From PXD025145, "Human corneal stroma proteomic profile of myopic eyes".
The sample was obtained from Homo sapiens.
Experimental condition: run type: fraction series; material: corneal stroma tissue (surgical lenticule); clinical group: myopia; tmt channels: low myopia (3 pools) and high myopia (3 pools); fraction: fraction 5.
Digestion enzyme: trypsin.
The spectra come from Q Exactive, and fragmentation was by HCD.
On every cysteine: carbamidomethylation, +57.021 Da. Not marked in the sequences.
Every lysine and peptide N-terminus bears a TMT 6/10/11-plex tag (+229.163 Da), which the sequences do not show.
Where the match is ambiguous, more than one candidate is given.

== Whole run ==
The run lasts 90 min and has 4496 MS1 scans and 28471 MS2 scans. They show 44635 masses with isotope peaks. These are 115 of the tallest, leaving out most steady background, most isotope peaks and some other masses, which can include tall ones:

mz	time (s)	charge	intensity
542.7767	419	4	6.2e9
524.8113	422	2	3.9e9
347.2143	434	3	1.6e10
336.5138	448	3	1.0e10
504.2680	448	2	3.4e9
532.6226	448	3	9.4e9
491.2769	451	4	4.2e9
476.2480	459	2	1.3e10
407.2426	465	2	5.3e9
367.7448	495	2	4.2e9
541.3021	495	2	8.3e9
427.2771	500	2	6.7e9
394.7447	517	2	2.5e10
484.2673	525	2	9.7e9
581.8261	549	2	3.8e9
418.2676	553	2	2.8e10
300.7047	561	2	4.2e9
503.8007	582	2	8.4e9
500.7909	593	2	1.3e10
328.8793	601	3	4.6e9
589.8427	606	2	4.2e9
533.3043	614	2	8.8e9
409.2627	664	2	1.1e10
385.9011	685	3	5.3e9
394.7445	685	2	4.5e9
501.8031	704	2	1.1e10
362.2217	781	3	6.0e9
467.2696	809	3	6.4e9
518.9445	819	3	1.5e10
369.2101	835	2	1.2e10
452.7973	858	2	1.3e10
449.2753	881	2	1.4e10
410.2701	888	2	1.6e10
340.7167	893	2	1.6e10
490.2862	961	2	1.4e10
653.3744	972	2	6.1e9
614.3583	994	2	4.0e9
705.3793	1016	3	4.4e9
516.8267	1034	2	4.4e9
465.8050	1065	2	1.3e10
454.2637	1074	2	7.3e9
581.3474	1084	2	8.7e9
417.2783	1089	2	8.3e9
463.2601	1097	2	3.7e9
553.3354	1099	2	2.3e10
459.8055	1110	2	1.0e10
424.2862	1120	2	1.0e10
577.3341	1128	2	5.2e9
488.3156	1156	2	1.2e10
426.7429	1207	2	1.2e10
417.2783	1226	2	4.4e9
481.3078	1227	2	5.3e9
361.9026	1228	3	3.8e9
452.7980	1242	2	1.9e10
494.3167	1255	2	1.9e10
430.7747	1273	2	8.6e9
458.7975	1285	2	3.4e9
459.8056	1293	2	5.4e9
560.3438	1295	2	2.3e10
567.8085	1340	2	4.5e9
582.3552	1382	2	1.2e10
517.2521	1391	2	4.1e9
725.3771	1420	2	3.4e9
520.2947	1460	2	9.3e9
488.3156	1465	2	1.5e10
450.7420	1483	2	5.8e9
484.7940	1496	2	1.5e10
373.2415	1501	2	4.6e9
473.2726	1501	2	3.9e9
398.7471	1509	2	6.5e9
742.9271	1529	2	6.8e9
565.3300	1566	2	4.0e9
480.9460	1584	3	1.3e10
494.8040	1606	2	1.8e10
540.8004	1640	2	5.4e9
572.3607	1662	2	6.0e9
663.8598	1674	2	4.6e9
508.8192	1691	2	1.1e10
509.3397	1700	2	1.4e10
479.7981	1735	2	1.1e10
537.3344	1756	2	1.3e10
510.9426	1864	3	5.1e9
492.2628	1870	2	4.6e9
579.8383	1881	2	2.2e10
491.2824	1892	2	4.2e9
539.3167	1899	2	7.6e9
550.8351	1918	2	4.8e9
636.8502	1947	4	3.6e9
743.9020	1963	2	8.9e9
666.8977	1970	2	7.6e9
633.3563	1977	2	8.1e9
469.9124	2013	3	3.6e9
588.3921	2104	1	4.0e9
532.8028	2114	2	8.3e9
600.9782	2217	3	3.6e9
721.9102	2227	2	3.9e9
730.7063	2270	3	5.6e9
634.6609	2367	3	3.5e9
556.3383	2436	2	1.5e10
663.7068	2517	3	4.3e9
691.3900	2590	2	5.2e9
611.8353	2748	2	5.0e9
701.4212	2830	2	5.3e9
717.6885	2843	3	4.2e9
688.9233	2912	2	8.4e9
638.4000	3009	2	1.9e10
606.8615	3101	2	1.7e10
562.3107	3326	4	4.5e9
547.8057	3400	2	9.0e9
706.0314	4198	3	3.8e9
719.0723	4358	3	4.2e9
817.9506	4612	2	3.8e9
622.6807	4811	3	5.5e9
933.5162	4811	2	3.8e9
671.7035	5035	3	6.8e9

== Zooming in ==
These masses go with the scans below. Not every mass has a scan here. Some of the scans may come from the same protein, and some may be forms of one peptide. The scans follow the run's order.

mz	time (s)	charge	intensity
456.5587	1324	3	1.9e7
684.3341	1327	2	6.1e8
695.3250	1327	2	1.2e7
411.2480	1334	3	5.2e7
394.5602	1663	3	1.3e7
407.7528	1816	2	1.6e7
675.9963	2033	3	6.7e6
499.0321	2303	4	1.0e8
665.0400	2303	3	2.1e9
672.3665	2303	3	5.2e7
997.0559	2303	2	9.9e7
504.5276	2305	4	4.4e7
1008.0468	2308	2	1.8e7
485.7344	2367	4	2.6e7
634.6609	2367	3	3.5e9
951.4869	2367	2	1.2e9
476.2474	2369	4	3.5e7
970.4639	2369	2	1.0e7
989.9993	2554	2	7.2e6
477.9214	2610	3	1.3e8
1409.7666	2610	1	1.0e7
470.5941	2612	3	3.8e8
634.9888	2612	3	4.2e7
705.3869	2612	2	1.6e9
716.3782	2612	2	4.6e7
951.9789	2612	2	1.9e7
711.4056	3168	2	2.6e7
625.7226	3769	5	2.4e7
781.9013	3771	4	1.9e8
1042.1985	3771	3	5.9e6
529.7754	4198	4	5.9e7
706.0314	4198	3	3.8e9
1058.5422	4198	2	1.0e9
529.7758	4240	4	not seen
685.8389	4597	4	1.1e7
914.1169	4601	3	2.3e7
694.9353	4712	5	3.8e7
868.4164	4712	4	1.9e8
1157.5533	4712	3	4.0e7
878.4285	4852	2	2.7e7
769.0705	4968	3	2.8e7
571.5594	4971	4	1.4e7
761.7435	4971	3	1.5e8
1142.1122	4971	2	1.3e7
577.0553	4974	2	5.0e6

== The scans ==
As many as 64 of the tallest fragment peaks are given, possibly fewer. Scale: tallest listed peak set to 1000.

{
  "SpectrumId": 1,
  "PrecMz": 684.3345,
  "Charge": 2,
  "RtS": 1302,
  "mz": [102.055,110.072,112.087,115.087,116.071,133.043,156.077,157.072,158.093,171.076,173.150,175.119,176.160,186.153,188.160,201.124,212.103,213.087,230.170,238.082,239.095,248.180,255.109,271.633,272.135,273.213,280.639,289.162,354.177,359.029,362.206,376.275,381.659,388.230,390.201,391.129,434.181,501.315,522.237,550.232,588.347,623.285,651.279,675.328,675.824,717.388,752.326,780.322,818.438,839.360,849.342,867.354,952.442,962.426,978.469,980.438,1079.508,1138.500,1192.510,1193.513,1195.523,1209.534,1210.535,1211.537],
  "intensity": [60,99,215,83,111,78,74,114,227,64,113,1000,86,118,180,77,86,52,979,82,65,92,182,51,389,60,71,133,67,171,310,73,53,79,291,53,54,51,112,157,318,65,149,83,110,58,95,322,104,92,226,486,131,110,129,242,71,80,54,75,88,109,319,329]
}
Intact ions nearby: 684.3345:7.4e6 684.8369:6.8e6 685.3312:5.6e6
Interpretation: CCTESLVNR - high, 99%
Peak labels:
imm(E) 102.055
imm(R-NH3) 112.087
imm(C(cam)) 133.043
y1-NH3 158.093
y1 175.119
int SL 201.124
cleaved tag 230.170
y2-NH3 272.135
y2 289.162
a1 362.206
y3 388.230
b1 390.201
int CTE 391.129
y4 501.315
a2 522.237
b2 550.232
y5 588.347
a3 623.285
b3 651.279
precursor-H2O^2 675.328
precursor-NH3^2 675.824
y6 717.388
a4 752.326
b4 780.322
y7 818.438
a5 839.360
b5-H2O 849.342
b5 867.354
a6 952.442
b6-H2O 962.426
y8 978.469
b6 980.438
b7 1079.508

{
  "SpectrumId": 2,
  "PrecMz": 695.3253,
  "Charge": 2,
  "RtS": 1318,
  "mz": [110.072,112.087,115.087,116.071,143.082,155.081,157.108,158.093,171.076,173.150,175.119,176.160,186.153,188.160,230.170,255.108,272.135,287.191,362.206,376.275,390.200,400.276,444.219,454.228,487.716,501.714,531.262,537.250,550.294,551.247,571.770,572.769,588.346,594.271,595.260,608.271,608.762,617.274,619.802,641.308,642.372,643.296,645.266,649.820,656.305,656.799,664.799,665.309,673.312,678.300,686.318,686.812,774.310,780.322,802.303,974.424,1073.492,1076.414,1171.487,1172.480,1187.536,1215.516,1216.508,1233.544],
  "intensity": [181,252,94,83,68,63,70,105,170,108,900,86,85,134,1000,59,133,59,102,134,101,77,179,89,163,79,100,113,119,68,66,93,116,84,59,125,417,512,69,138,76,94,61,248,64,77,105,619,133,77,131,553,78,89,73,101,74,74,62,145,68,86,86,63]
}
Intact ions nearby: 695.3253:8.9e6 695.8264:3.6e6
Interpretation: CCTESLVNR with a sodium ion in place of a proton (+21.982 Da) (unlocalised) - low, 40% / none of these - low, 60%
Peak labels:
imm(R-NH3) 112.087
y1-H2O 157.108
y1-NH3 158.093
y1 175.119
cleaved tag 230.170
y2-NH3 272.135
a1 362.206
b1 390.200
y5 588.346
precursor-H2O^2 686.318
precursor-NH3^2 686.812
a4 774.310
b4 802.303

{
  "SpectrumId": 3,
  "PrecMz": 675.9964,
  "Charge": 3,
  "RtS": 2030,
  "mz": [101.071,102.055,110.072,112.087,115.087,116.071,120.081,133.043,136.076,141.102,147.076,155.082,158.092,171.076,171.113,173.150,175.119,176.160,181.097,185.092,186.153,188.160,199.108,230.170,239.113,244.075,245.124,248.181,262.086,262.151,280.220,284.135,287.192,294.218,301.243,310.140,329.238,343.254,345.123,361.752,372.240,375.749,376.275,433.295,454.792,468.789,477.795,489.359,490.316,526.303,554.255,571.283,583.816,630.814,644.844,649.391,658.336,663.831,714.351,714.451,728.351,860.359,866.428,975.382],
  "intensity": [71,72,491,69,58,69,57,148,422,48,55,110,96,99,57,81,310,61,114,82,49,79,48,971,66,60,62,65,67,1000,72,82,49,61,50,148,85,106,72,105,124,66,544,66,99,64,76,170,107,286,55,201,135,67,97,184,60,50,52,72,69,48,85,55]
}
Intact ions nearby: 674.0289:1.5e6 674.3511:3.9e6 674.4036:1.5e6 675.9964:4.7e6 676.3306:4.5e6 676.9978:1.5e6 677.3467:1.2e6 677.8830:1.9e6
Interpretation: KYWN[+0.9840]DCEPPDSR - high, 99%
Peak labels:
imm(E) 102.055
imm(R-NH3) 112.087
imm(C(cam)) 133.043
imm(Y) 136.076
y1-NH3 158.092
y1 175.119
cleaved tag 230.170
y2-NH3 245.124
y2 262.151
b1^2 294.218
int PPD 310.140
b2^2 375.749
b3^2 468.789
b4^2 526.303
y5-NH3 554.255
y5 571.283
b5^2 583.816
b6^2 663.831
b7^2 728.351
y7 860.359
y8 975.382

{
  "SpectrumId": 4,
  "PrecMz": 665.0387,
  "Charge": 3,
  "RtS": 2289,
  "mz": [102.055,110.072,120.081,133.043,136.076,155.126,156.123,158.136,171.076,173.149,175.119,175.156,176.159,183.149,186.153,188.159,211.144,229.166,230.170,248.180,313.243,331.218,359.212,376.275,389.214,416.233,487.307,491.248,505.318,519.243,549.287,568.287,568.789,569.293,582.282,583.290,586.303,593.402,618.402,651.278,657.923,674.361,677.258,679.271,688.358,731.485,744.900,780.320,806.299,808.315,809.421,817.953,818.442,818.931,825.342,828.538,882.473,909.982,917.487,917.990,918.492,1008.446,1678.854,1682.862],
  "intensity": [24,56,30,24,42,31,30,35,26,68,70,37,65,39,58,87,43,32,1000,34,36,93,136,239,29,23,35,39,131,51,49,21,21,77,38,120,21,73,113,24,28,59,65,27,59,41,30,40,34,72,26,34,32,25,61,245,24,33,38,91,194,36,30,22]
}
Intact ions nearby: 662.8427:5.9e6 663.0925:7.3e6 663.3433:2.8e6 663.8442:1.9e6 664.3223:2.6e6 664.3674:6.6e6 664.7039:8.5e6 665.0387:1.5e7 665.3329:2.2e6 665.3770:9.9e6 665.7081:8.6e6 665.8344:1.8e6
Interpretation: ECCEKPLLEK - high, 99%
Peak labels:
imm(E) 102.055
imm(C(cam)) 133.043
cleaved tag 230.170
a1 331.218
b1 359.212
y1 376.275
y2-H2O 487.307
a2 491.248
y2 505.318
b2 519.243
b5^2 583.290
y6^2 593.402
y3 618.402
a3 651.278
y7^2 657.923
b3 679.271
b7^2 688.358
y4 731.485
b8^2 744.900
a4 780.320
b4 808.315
b9^2 809.421
y9^2 817.953
y5 828.538

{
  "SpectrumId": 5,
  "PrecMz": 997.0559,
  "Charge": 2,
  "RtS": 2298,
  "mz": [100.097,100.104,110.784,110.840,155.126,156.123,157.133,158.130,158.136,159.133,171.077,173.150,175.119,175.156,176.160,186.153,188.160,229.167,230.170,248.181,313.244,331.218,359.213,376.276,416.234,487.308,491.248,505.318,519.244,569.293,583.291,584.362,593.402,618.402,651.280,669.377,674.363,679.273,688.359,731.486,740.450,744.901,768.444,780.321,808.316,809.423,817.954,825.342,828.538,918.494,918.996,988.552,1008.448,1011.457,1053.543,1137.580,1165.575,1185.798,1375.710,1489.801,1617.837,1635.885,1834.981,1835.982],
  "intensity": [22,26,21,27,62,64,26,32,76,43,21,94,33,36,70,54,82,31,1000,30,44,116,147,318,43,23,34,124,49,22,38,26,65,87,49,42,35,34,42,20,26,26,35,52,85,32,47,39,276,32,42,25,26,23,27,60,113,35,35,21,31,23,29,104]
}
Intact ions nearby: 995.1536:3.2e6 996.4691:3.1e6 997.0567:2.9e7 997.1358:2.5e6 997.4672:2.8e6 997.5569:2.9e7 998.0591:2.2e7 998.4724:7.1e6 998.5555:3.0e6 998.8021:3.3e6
Same neutral mass as scan 4, at another charge and at about the same time. Shared peaks include that scan's b9^2, y1, y2, y3, y4, y5, y6^2 and y9^2.
Interpretation: ECCEKPLLEK - high, 99%
Peak labels:
cleaved tag 230.170
a1 331.218
b1 359.213
y1 376.276
y2-H2O 487.308
a2 491.248
y2 505.318
b2 519.244
b5^2 583.291
int EKP 584.362
y6^2 593.402
y3 618.402
a3 651.280
b3 679.273
b7^2 688.359
y4 731.486
b8^2 744.901
a4 780.321
b4 808.316
b9^2 809.423
y9^2 817.954
y5 828.538
precursor-NH3^2 988.552
a5 1137.580
b5 1165.575
y6 1185.798
b7 1375.710
b9 1617.837

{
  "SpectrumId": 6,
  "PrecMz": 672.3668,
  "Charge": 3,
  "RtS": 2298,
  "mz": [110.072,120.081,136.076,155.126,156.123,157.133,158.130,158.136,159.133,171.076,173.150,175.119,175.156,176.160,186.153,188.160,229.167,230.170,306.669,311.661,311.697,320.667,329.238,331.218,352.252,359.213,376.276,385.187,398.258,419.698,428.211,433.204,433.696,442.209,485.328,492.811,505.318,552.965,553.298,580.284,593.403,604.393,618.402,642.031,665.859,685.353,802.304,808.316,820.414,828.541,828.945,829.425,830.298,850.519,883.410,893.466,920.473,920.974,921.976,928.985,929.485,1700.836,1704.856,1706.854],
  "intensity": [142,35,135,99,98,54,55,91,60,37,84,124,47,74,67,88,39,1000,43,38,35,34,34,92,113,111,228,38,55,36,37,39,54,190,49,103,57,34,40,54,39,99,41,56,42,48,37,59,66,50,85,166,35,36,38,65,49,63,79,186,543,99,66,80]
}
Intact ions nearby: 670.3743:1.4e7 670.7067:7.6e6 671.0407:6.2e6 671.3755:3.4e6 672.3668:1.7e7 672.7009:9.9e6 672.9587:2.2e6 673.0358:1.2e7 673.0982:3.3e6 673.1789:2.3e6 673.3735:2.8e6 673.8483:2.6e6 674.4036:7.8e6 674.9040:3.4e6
Interpretation: ECCEKPLLEK + a sodium ion in place of a proton (+21.982 Da) (site open) - low, 40% / none of these - low, 60%
Peak labels:
cleaved tag 230.170
a1 331.218
b1 359.213
y1 376.276
y2 505.318
y9^3 552.965
y9^3+i 553.298
y6^2 593.403
y3 618.402
a4 802.304
b9^2 820.414
y5 828.541
y9^2 828.945
b4 830.298

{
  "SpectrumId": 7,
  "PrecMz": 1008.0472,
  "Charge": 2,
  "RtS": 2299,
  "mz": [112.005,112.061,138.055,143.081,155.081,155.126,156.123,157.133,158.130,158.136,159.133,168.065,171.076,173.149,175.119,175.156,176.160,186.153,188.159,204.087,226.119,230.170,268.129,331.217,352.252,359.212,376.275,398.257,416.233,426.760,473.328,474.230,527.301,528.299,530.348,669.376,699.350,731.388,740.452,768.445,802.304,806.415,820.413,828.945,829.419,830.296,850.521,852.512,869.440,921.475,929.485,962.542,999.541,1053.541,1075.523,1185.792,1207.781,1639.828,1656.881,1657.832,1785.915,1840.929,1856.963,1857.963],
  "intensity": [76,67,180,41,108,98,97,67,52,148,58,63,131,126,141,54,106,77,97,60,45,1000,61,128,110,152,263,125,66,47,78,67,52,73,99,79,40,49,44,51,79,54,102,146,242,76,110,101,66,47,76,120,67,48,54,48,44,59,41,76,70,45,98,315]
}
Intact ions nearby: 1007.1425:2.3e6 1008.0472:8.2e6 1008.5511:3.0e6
Relative to scan 5, this peptide measures about 21.98 Da heavier. Recurring here: that scan's b1 and y1. Shifted by that mass, divided by the ion's charge: scan 5's b9 to 1639.828, b9^2 to 820.413, y2 to 527.301, y5 to 850.521, y6 to 1207.781.
Interpretation: ECCEKPLLEK with a sodium ion in place of a proton (+21.982 Da); the site is not settled - fairly high, 90%
Peak labels:
cleaved tag 230.170
a1 331.217
b1 359.212
y1 376.275
y2 527.301
b9^2 820.413
y9^2 828.945
y5 850.521
precursor-NH3^2 999.541
y6 1207.781
b9 1639.828
y9 1656.881

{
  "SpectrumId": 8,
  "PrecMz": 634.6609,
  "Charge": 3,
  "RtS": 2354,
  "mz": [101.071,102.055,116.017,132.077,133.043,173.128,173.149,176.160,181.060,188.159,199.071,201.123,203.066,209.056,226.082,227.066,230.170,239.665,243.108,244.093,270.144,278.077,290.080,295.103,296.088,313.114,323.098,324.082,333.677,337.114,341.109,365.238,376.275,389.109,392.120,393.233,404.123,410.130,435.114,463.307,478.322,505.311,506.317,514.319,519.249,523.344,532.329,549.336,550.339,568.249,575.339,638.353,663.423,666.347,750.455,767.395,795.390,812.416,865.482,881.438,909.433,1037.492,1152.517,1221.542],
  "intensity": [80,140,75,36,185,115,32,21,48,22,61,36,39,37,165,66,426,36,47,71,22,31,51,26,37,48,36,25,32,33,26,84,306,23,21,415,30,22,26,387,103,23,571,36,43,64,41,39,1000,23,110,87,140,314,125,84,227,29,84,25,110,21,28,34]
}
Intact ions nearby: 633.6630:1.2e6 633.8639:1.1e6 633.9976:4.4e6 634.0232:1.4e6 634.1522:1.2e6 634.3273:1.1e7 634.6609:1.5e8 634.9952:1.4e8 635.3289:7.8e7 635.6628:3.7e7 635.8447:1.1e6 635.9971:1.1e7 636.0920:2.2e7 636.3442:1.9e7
Interpretation: YICENQDSISSK - high, 99%
Peak labels:
imm(Q) 101.071
imm(E) 102.055
imm(C(cam)) 133.043
int SI-CO 173.128
int SI 201.123
int DS 203.066
int EN-H2O 226.082
cleaved tag 230.170
int NQ 243.108
int EN 244.093
int CE 290.080
a1 365.238
y1 376.275
b1 393.233
int CEN 404.123
y2 463.307
a2 478.322
b2 506.317
y3-H2O 532.329
y3 550.339
a3 638.353
y4 663.423
b3 666.347
y5 750.455
a4 767.395
b4 795.390
y6 865.482
a5 881.438
b5 909.433
b6 1037.492
b7 1152.517
b8-H2O 1221.542

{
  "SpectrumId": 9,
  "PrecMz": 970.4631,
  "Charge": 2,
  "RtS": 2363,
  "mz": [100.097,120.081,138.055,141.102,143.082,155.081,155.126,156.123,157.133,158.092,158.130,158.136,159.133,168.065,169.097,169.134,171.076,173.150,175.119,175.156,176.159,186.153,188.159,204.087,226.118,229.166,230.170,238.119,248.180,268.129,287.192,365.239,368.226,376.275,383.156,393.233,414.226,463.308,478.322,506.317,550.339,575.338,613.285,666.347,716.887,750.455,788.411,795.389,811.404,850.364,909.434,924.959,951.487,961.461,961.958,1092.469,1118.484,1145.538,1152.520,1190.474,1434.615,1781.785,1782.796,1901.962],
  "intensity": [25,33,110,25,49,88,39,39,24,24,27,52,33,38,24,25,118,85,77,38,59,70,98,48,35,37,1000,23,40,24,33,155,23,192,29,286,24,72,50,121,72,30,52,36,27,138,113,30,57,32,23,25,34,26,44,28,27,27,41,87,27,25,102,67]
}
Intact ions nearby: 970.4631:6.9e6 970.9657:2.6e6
Relative to scan 8, this peptide measures about 37.95 Da heavier. Recurring here: that scan's b2, b3, b4, b5, y1, y2, y3 and y5. Shifted by that mass: scan 8's b7 to 1190.474.
Interpretation: YICENQDSISSK and a calcium ion in place of two protons (+37.947 Da), position not fixed by the fragments - fairly high, 90%
Peak labels:
cleaved tag 230.170
a1 365.239
y1 376.275
b1 393.233
y2 463.308
a2 478.322
b2 506.317
y3 550.339
b3 666.347
y5 750.455
b4 795.389
b5 909.434
precursor-H2O^2 961.461
precursor-H2O^2+i 961.958
y8 1145.538
b7 1190.474
y10 1434.615

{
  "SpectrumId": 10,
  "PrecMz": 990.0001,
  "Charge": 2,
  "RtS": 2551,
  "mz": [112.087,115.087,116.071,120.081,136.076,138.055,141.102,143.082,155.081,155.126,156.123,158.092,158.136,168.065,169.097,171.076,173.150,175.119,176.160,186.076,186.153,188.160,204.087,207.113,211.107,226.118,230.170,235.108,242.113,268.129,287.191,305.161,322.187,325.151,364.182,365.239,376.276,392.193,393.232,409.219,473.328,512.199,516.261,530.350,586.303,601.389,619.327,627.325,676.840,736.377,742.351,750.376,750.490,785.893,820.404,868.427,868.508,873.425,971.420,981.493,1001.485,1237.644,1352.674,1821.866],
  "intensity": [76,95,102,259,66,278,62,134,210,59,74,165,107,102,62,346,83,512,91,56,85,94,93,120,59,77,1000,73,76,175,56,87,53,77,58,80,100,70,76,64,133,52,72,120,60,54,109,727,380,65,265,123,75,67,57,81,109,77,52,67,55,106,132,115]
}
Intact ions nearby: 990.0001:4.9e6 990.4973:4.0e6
Interpretation: YKEENDDFASFR - high, 99%
Peak labels:
imm(R-NH3) 112.087
imm(F) 120.081
imm(Y) 136.076
y1-NH3 158.092
y1 175.119
int SF-CO 207.113
cleaved tag 230.170
int SF 235.108
y2-NH3 305.161
y2 322.187
a1 365.239
y3-NH3 392.193
b1 393.232
y3 409.219
b6^2 619.327
y5 627.325
b7^2 676.840
y6 742.351
b8^2 750.376
b2 750.490
b9^2 785.893
b10-H2O^2 820.404
y8 971.420
precursor-NH3^2 981.493
b6 1237.644
b7 1352.674

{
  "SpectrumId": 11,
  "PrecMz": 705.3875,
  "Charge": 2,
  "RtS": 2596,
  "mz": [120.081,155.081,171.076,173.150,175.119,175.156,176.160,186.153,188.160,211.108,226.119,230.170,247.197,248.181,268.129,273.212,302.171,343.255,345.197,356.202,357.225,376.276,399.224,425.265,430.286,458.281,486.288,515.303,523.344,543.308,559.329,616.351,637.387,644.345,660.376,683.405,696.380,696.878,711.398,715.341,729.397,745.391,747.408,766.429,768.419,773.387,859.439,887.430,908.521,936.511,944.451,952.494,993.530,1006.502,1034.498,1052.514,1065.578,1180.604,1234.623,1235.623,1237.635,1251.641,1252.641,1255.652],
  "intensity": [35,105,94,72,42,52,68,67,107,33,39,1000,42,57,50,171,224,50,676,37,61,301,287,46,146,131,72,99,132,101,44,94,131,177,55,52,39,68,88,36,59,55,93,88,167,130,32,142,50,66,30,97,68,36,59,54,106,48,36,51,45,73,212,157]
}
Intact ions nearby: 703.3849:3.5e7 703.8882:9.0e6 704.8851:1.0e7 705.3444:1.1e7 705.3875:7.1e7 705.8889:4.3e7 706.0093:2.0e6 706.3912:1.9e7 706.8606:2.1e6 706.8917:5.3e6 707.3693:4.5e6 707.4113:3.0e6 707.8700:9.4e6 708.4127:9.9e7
Interpretation: DLGEENFK - high, 99%
Peak labels:
imm(F) 120.081
cleaved tag 230.170
b1 345.197
y1 376.276
a2 430.286
b2 458.281
b3 515.303
y2 523.344
a4 616.351
y3 637.387
b4 644.345
precursor-H2O^2 696.380
precursor-NH3^2 696.878
a5 745.391
y4 766.429
b5 773.387
a6 859.439
b6 887.430
y6 952.494
a7 1006.502
b7 1034.498
y7 1065.578

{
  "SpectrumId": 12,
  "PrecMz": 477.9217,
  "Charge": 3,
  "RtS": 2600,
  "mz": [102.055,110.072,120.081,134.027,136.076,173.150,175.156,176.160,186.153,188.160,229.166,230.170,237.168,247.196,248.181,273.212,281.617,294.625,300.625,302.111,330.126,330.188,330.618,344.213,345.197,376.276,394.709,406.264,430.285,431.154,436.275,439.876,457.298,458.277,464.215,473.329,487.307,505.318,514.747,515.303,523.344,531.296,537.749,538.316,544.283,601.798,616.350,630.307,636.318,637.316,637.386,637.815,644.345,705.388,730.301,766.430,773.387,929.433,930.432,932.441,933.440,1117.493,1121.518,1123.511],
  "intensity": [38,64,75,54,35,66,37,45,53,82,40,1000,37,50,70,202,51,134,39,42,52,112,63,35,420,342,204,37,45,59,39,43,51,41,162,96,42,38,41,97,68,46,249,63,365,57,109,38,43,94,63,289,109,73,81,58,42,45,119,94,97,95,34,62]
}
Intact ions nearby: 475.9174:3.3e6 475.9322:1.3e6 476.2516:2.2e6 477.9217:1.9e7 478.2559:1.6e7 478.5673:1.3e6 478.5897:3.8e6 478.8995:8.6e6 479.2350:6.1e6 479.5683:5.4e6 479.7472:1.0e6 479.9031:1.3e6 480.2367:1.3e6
Compared with scan 11, this peptide measures about 21.98 Da heavier. Recurring here: that scan's b1, b2, b3, b4, y1, y2 and y3.
Interpretation: DLGEENFK and a sodium ion in place of a proton (+21.982 Da), position not fixed by the fragments - fairly high, 90%
Peak labels:
imm(E) 102.055
imm(F) 120.081
cleaved tag 230.170
b1 345.197
y1 376.276
y4^2 394.709
a2 430.285
b2 458.277
a3 487.307
b3 515.303
y2 523.344
y7^2 544.283
a4 616.350
y3 637.386
b4 644.345

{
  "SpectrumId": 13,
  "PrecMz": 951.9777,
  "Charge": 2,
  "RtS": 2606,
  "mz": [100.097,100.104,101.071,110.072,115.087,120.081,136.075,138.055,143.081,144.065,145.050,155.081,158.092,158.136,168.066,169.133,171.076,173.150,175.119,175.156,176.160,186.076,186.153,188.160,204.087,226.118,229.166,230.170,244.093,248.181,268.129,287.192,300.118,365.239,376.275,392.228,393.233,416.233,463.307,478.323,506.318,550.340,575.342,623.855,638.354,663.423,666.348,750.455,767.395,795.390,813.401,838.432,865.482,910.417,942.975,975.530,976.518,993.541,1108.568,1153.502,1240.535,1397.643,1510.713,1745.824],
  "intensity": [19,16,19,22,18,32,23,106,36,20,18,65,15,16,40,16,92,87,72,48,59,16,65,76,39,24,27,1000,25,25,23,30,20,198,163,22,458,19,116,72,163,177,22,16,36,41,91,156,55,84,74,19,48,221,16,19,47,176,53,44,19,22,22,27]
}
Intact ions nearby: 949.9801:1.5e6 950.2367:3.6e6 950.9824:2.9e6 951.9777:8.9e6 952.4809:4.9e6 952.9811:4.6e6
Against scan 8, this peptide measures about 0.98 Da heavier. Recurring here: that scan's b3, b4, y1, y2, y3, y4, y5 and y6. Moved by the same mass: scan 8's b5 to 910.417, b7 to 1153.502.
Interpretation: YICEN[+0.9840]QDSISSK - high, 99%
Peak labels:
imm(Q) 101.071
imm(Y) 136.075
cleaved tag 230.170
int N[+0.9840]Q 244.093
a1 365.239
y1 376.275
b1 393.233
y2 463.307
a2 478.323
b2 506.318
y3 550.340
a3 638.354
y4 663.423
b3 666.348
y5 750.455
a4 767.395
b4 795.390
y6 865.482
b5 910.417
precursor-H2O^2 942.975
y7-H2O 975.530
y7-NH3 976.518
y7 993.541
y8 1108.568
b7 1153.502
b8 1240.535
y10 1397.643
y11 1510.713

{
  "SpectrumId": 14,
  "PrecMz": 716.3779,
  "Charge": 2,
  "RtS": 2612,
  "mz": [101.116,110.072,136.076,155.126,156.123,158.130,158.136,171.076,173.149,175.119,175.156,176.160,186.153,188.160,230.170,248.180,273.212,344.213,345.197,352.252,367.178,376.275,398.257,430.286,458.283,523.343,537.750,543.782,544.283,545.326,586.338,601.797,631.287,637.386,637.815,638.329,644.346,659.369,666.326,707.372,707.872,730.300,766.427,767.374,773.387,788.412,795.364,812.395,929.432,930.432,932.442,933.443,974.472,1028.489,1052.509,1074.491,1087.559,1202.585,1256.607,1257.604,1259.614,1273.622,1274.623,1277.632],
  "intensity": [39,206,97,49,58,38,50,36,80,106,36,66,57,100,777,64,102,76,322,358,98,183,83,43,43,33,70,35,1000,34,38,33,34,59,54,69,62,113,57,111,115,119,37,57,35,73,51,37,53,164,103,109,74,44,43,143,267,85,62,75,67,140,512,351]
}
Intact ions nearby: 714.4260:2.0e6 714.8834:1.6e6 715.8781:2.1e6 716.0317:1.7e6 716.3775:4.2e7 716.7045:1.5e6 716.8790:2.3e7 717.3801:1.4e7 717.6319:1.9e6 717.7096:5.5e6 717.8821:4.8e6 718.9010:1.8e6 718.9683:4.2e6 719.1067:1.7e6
The same neutral mass as scan 12, at another charge and at about the same time. Recurring here: scan 12's b1, b2, b4, y1, y2, y3 and y7^2.
Interpretation: DLGEENFK with a sodium ion in place of a proton (+21.982 Da); the site is not settled - fairly high, 90%
Peak labels:
cleaved tag 230.170
b1 345.197
y1 376.275
a2 430.286
b2 458.283
y2 523.343
y7^2 544.283
y3 637.386
b4 644.346
precursor-H2O^2 707.372
precursor-H2O^2+i 707.872
a5 767.374
y4 788.412
b5 795.364
y6 974.472
y7 1087.559

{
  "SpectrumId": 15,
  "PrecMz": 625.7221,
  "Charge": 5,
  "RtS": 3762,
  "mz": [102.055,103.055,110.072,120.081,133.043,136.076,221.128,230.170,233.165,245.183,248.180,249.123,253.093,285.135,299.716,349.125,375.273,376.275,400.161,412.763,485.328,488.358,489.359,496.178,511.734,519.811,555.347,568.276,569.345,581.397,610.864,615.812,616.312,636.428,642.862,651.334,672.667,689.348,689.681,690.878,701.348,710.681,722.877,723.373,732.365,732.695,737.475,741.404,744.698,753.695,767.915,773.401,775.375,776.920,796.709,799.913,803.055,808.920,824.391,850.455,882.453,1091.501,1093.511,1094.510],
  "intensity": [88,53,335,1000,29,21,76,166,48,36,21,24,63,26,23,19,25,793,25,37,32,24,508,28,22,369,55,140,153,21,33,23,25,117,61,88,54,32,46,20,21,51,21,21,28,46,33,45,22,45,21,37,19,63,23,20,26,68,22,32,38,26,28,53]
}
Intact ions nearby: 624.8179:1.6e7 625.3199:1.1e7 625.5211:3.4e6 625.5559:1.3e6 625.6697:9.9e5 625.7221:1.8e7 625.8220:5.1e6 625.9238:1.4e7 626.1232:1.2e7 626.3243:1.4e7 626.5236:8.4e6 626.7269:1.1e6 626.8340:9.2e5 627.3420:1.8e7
Interpretation: LVRPEVDVM[+15.9949]CTAFHDNEETFLK - high, 99%
Peak labels:
imm(E) 102.055
imm(H) 110.072
imm(F) 120.081
imm(C(cam)) 133.043
int TF-CO 221.128
cleaved tag 230.170
y2^2 245.183
int TF 249.123
int HD 253.093
int FH 285.135
b3^2 299.716
y1 376.275
int FHD 400.161
b5^2 412.763
y2 489.359
int HDNE 496.178
b7^2 519.811
b8^2 569.345
b3-NH3 581.397
y3 636.428
b9^2 642.862
b15^3 672.667
b16^3 710.681
b10^2 722.877
b10^2+i 723.373
y4 737.475
b17^3 753.695
b11^2 773.401
b18^3 796.709
b12-H2O^2 799.913
b12^2 808.920
b13^2 882.453

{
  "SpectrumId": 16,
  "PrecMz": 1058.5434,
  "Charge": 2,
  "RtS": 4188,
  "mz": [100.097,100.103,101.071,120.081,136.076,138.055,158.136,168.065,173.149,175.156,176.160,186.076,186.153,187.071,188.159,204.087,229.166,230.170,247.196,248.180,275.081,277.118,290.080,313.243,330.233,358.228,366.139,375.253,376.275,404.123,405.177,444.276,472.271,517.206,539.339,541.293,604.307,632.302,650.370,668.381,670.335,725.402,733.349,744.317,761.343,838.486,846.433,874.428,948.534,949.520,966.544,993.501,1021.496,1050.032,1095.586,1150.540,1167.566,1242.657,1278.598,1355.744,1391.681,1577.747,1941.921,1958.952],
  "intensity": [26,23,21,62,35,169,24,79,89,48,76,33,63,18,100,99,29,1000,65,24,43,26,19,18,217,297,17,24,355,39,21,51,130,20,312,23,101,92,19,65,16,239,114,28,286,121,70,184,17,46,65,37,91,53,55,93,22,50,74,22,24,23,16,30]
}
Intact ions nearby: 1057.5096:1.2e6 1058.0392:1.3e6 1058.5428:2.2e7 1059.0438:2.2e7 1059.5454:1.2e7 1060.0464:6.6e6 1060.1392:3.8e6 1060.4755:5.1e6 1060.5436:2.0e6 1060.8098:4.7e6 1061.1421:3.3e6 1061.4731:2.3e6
Interpretation: QNCELFEQLGEYK - high, 99%
Peak labels:
imm(Q) 101.071
imm(F) 120.081
imm(Y) 136.076
int GE 187.071
cleaved tag 230.170
int NC 275.081
int FE 277.118
int CE 290.080
a1 330.233
b1 358.228
y1 376.275
int NCE 404.123
int FEQ 405.177
a2 444.276
b2 472.271
int NCEL 517.206
y2 539.339
a3 604.307
b3 632.302
y3-H2O 650.370
y3 668.381
y4 725.402
a4 733.349
b4-NH3 744.317
b4 761.343
y5 838.486
a5 846.433
b5 874.428
y6-H2O 948.534
y6-NH3 949.520
y6 966.544
a6 993.501
b6 1021.496
precursor-NH3^2 1050.032
y7 1095.586
b7 1150.540
y8 1242.657
b8 1278.598
y9 1355.744
b9 1391.681
b11 1577.747

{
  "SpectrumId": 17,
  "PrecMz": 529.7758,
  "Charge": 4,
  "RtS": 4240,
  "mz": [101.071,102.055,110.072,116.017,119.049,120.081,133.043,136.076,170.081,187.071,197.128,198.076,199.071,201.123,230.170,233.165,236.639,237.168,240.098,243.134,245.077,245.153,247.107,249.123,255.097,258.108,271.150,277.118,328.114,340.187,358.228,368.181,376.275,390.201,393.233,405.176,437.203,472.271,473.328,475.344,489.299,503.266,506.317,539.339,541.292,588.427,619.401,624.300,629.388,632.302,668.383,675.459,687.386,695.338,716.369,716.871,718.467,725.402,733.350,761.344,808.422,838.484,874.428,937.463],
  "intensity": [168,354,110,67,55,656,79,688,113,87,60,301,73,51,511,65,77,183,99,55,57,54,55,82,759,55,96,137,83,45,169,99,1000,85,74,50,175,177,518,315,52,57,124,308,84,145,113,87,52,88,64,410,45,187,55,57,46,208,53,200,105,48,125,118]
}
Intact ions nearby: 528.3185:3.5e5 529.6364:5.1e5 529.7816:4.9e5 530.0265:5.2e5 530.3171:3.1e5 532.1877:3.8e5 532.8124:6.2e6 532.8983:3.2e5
The same neutral mass as scan 16, at another charge. Recurring here: scan 16's b3, b4, b5, y1, y2, y3, y4 and y5.
Interpretation: QNCELFEQLGEYK - high, 99%
Peak labels:
imm(Q) 101.071
imm(E) 102.055
imm(F) 120.081
imm(C(cam)) 133.043
imm(Y) 136.076
cleaved tag 230.170
b1 358.228
y1 376.275
int ELF 390.201
int FEQ 405.176
b2 472.271
y2 539.339
b3 632.302
y3 668.383
y4 725.402
a4 733.350
b4 761.344
y5 838.484
b5 874.428

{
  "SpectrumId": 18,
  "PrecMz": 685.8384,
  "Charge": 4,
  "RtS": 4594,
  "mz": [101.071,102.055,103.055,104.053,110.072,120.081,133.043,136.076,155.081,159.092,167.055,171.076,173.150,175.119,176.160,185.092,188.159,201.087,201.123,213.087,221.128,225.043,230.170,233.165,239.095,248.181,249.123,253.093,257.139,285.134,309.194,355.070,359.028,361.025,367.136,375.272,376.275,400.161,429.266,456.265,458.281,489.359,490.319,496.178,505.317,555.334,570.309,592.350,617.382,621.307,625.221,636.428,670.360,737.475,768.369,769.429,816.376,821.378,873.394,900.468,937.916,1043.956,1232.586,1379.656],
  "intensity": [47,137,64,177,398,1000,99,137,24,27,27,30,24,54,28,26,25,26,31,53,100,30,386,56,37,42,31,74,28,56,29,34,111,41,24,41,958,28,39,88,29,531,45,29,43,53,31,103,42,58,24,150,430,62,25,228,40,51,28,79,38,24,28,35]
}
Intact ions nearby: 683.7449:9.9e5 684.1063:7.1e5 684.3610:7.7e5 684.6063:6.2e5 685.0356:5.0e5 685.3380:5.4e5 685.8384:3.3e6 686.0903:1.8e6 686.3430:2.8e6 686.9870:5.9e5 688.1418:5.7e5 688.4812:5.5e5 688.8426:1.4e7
Against scan 15, the neutral mass is about 384.25 Da lighter. The peaks in common include scan 15's y1, y2, y3 and y4.
Interpretation: PEVDVMCTAFHDNEETFLK - high, 99%
Peak labels:
imm(E) 102.055
imm(M) 104.053
imm(H) 110.072
imm(F) 120.081
imm(C(cam)) 133.043
int TF-CO 221.128
cleaved tag 230.170
int TF 249.123
int HD 253.093
int FH-CO 257.139
int FH 285.134
int HDN 367.136
y1 376.275
int FHD 400.161
b2 456.265
y2 489.359
int HDNE 496.178
b3 555.334
y3 636.428
b4 670.360
y4 737.475
b5 769.429
b12^2 816.376
b13^2 873.394
b6 900.468
b14^2 937.916
b16-H2O^2 1043.956
b9 1232.586
b10 1379.656

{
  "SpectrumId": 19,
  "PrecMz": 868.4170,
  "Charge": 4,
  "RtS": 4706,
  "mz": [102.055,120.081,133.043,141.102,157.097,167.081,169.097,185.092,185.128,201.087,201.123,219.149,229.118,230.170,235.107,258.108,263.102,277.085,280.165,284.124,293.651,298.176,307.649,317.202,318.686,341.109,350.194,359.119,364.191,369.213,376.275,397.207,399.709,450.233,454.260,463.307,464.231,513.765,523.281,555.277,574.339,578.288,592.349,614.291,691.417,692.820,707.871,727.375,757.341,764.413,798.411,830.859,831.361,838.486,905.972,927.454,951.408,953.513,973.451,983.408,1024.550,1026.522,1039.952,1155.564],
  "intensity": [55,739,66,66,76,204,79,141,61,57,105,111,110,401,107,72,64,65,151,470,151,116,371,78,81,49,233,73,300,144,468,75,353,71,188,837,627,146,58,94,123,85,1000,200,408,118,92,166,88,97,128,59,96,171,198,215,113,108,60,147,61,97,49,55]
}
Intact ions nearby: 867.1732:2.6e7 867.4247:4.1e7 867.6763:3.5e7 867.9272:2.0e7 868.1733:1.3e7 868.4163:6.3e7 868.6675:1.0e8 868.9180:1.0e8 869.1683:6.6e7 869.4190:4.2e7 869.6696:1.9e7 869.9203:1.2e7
Interpretation: SHCIAEVENDEM[+15.9949]PADLPSLAADFVESK + a sodium ion in place of a proton (+21.982 Da) (site open) - fairly high, 90%
Peak labels:
imm(E) 102.055
imm(F) 120.081
imm(C(cam)) 133.043
int PA-CO 141.102
int PS-CO 157.097
int PS-H2O 167.081
int PA 169.097
int PS 185.092
int IA 185.128
int AE 201.087
int SL 201.123
int EV 229.118
cleaved tag 230.170
int DF-CO 235.107
int AAD 258.108
int DF 263.102
int EM[+15.9949] 277.085
int LPS-H2O 280.165
int LPS 298.176
b3^2 307.649
b1 317.202
int END-H2O 341.109
int END 359.119
b4^2 364.191
int PSLA 369.213
y1 376.275
b5^2 399.709
b2 454.260
y2 463.307
b6^2 464.231
b7^2 513.765
int PSLAAD 555.277
y3-H2O 574.339
b8^2 578.288
y3 592.349
b3 614.291
y4 691.417
b10^2 692.820
b4 727.375
b11^2 757.341
b5 798.411
b12^2 830.859
b12^2+i 831.361
y5 838.486
y15^2 905.972
b6 927.454
y6 953.513
b15^2 983.408
y7 1024.550
b7 1026.522
b16^2 1039.952
b8 1155.564

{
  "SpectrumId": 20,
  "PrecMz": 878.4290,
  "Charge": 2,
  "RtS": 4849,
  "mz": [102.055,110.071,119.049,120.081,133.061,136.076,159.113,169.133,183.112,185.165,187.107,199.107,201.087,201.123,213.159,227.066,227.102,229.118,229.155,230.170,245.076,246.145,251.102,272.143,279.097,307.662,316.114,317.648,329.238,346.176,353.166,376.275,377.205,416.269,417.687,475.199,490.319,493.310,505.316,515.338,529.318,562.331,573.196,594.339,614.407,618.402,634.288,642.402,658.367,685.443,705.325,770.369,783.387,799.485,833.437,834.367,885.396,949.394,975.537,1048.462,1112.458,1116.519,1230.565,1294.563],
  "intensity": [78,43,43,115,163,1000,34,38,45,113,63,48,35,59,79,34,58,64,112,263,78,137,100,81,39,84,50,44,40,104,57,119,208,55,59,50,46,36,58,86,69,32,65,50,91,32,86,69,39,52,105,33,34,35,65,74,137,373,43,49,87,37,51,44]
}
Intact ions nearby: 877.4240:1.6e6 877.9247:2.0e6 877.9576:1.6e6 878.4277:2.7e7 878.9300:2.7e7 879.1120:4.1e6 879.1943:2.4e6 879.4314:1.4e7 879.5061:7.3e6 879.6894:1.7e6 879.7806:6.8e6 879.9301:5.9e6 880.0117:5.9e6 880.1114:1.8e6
Interpretation: M[+15.9949]PCAEDYLSVVLN - high, 99%
Peak labels:
imm(E) 102.055
y1 133.061
imm(Y) 136.076
int SV-CO 159.113
int LS-H2O 183.112
int VL-CO 185.165
int SV 187.107
int AE 201.087
int LS 201.123
int VL 213.159
int ED-H2O 227.066
y2-NH3 229.118
cleaved tag 230.170
int ED 245.076
y2 246.145
int DY-CO 251.102
int DY 279.097
int AED 316.114
b1 377.205
int PCAED 573.196
b3 634.288
b4 705.325
b5-CH4SO 770.369
b5 834.367
b6-CH4SO 885.396
b6 949.394
b7-CH4SO 1048.462
b7 1112.458
b9-H2O 1294.563

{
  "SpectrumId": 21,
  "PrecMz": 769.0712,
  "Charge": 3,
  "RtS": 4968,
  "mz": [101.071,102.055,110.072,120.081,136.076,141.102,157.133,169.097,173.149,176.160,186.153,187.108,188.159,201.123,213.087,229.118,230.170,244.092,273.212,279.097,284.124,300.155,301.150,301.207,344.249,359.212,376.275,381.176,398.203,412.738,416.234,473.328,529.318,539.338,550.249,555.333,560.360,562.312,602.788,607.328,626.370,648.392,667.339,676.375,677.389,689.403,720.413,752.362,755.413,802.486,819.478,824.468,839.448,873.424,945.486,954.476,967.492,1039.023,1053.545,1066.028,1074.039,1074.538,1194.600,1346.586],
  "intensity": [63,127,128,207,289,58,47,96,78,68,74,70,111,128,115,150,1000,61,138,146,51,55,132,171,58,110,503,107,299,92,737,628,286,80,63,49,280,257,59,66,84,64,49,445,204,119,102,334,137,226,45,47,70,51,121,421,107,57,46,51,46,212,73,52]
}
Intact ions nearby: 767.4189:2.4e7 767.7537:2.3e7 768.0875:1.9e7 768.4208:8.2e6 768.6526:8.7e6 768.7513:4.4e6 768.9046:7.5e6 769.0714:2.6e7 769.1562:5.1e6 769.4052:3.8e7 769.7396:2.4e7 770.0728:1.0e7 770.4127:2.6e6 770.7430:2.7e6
Interpretation: ADLFYDVEALDLESPK with a sodium ion in place of a proton (+21.982 Da) (unlocalised) - fairly high, 90%
Peak labels:
imm(E) 102.055
imm(F) 120.081
imm(Y) 136.076
int DL-CO 201.123
int DL 229.118
cleaved tag 230.170
a1 273.212
int YD 279.097
int VEA 300.155
b1 301.207
y1 376.275
b2 416.234
y2 473.328
b3 529.318
y3 560.360
y8^2 562.312
y4 689.403
y5 802.486
b5 839.448
y14^2 945.486
b6 954.476
b7 1053.545

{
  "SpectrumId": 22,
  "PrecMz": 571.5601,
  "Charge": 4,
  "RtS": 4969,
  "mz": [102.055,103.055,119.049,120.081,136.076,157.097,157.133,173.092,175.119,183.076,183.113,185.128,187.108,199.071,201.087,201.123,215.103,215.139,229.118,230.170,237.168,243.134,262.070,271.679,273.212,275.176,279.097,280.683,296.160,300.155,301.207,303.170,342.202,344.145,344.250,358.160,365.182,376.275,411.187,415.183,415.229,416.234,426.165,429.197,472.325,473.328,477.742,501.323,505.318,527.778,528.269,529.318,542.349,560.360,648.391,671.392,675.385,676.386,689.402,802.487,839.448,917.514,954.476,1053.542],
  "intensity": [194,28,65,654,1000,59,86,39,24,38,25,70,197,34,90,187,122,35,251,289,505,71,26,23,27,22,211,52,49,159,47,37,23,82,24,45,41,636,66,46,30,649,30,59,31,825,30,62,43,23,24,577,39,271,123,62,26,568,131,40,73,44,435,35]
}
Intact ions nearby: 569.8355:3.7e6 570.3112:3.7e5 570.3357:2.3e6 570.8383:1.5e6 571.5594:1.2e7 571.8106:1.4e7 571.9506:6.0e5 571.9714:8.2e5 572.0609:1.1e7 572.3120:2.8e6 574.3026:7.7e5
Compared with scan 21, this peptide measures about 21.98 Da lighter. Recurring here: scan 21's b5, b6, b7, y1, y2, y3, y4 and y5.
Interpretation: ADLFYDVEALDLESPK - high, 99%
Peak labels:
imm(E) 102.055
imm(F) 120.081
imm(Y) 136.076
int AL-CO 157.133
int EA-CO 173.092
int EA-H2O 183.076
int AL 185.128
int DV-CO 187.108
int EA 201.087
int DL-CO 201.123
int DV 215.103
int LE-CO 215.139
int DL 229.118
cleaved tag 230.170
y2^2 237.168
int LE 243.134
y3-H2O^2 271.679
a1 273.212
int YD 279.097
y3^2 280.683
int VEA 300.155
b1 301.207
int LDL 342.202
int DVE 344.145
int DLE 358.160
y1 376.275
int DVEA 415.183
b2 416.234
int FYD 426.165
int EALD 429.197
y2 473.328
a3 501.323
b3 529.318
y3-H2O 542.349
y3 560.360
a4 648.391
y4-H2O 671.392
b4 676.386
y4 689.402
y5 802.487
b5 839.448
y6 917.514
b6 954.476
b7 1053.542

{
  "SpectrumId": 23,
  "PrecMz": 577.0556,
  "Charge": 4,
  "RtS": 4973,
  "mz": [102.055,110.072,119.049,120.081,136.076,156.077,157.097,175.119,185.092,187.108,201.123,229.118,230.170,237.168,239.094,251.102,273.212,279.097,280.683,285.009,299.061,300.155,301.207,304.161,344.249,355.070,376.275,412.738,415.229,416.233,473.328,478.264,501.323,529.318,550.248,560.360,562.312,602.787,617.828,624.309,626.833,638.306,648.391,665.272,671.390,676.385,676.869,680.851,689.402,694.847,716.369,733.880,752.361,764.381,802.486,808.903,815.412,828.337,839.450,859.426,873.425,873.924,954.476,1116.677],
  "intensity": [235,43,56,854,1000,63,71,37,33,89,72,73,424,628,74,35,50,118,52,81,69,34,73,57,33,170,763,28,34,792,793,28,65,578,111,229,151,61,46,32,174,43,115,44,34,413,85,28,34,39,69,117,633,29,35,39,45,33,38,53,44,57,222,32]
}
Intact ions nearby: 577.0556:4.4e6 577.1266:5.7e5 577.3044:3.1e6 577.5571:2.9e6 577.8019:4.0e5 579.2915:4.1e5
Same neutral mass as scan 21, at another charge and at about the same time. Recurring here: scan 21's b5, b6, y1, y2, y3, y4, y5 and y8^2.
Interpretation: ADLFYDVEALDLESPK plus a sodium ion in place of a proton (+21.982 Da), site not determined - fairly high, 90%
Peak labels:
imm(E) 102.055
imm(F) 120.081
imm(Y) 136.076
int SP-CO 157.097
int SP 185.092
int DL-CO 201.123
int DL 229.118
cleaved tag 230.170
y2^2 237.168
int LD[+21.9819] 251.102
a1 273.212
int YD 279.097
y3^2 280.683
int VEA 300.155
b1 301.207
y1 376.275
b2 416.233
y2 473.328
a3 501.323
b3 529.318
y3 560.360
y8^2 562.312
y9-H2O^2 617.828
y9^2 626.833
a4 648.391
y4-H2O 671.390
b4 676.385
y4 689.402
y11^2 733.880
y5 802.486
y12^2 815.412
b5 839.450
b6 954.476

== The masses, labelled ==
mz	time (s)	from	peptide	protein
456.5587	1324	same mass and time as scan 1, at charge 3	CCTESLVNR	ALB
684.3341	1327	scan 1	CCTESLVNR	ALB
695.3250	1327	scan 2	CCTESLVNR + a sodium ion in place of a proton (+21.982 Da) (site open) (only a guess)	ALB, if the peptide is right
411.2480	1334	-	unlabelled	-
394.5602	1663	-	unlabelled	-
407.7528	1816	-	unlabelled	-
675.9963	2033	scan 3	KYWN[+0.9840]DCEPPDSR	HRG
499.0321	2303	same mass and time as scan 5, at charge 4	ECCEKPLLEK	ALB
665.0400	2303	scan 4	ECCEKPLLEK	ALB
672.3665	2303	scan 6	ECCEKPLLEK plus a sodium ion in place of a proton (+21.982 Da), site not determined (only a guess)	ALB, if the peptide is right
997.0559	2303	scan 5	ECCEKPLLEK	ALB
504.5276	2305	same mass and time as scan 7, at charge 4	ECCEKPLLEK + a sodium ion in place of a proton (+21.982 Da) (site open)	ALB
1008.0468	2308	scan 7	ECCEKPLLEK with a sodium ion in place of a proton (+21.982 Da) (unlocalised)	ALB
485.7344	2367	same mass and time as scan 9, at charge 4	YICENQDSISSK + a calcium ion in place of two protons (+37.947 Da) (site open)	ALB
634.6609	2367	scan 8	YICENQDSISSK	ALB
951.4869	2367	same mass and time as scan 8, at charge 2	YICENQDSISSK	ALB
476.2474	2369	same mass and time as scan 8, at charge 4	YICENQDSISSK	ALB
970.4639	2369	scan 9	YICENQDSISSK and a calcium ion in place of two protons (+37.947 Da), position not fixed by the fragments	ALB
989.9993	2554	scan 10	YKEENDDFASFR	HRG
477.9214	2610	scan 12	DLGEENFK with a sodium ion in place of a proton (+21.982 Da) (unlocalised)	ALB
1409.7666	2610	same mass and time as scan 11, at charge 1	DLGEENFK	ALB
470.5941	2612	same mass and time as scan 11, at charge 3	DLGEENFK	ALB
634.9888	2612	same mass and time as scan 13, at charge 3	YICEN[+0.9840]QDSISSK	ALB
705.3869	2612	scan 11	DLGEENFK	ALB
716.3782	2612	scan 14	DLGEENFK plus a sodium ion in place of a proton (+21.982 Da), site not determined	ALB
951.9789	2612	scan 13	YICEN[+0.9840]QDSISSK	ALB
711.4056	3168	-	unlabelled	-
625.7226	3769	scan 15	LVRPEVDVM[+15.9949]CTAFHDNEETFLK	ALB
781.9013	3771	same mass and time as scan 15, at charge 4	LVRPEVDVM[+15.9949]CTAFHDNEETFLK	ALB
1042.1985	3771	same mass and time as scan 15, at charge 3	LVRPEVDVM[+15.9949]CTAFHDNEETFLK	ALB
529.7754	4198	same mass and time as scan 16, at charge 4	QNCELFEQLGEYK	ALB
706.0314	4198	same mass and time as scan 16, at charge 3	QNCELFEQLGEYK	ALB
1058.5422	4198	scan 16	QNCELFEQLGEYK	ALB
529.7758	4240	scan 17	QNCELFEQLGEYK	ALB
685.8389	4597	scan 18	PEVDVMCTAFHDNEETFLK	ALB
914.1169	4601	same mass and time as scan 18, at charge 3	PEVDVMCTAFHDNEETFLK	ALB
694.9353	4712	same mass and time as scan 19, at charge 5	SHCIAEVENDEM[+15.9949]PADLPSLAADFVESK and a sodium ion in place of a proton (+21.982 Da), position not fixed by the fragments	ALB
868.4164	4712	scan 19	SHCIAEVENDEM[+15.9949]PADLPSLAADFVESK + a sodium ion in place of a proton (+21.982 Da) (site open)	ALB
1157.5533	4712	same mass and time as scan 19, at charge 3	SHCIAEVENDEM[+15.9949]PADLPSLAADFVESK with a sodium ion in place of a proton (+21.982 Da); the site is not settled	ALB
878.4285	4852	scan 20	M[+15.9949]PCAEDYLSVVLN	ALB
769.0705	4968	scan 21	ADLFYDVEALDLESPK plus a sodium ion in place of a proton (+21.982 Da), site not determined	HRG
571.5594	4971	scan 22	ADLFYDVEALDLESPK	HRG
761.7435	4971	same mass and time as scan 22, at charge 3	ADLFYDVEALDLESPK	HRG
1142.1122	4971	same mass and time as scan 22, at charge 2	ADLFYDVEALDLESPK	HRG
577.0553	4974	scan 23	ADLFYDVEALDLESPK plus a sodium ion in place of a proton (+21.982 Da), site not determined	HRG

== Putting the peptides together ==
- Scans 1, 4, 5, 7, 8, 9, 11, 12, 13, 14, 15, 16, 17, 18, 19 and 20: 9 peptides of Albumin (ALB, P02768). These scans cover residues 37-44, 139-160, 287-298, 301-337, 414-426, 470-482 and 500-508 of its 609 residues. Scans 2 and 6 may belong here too.
- Scans 3, 10, 21, 22 and 23: 3 peptides of Histidine-rich glycoprotein (HRG, P04196). These scans cover residues 84-95, 165-176 and 220-235 of its 525 residues.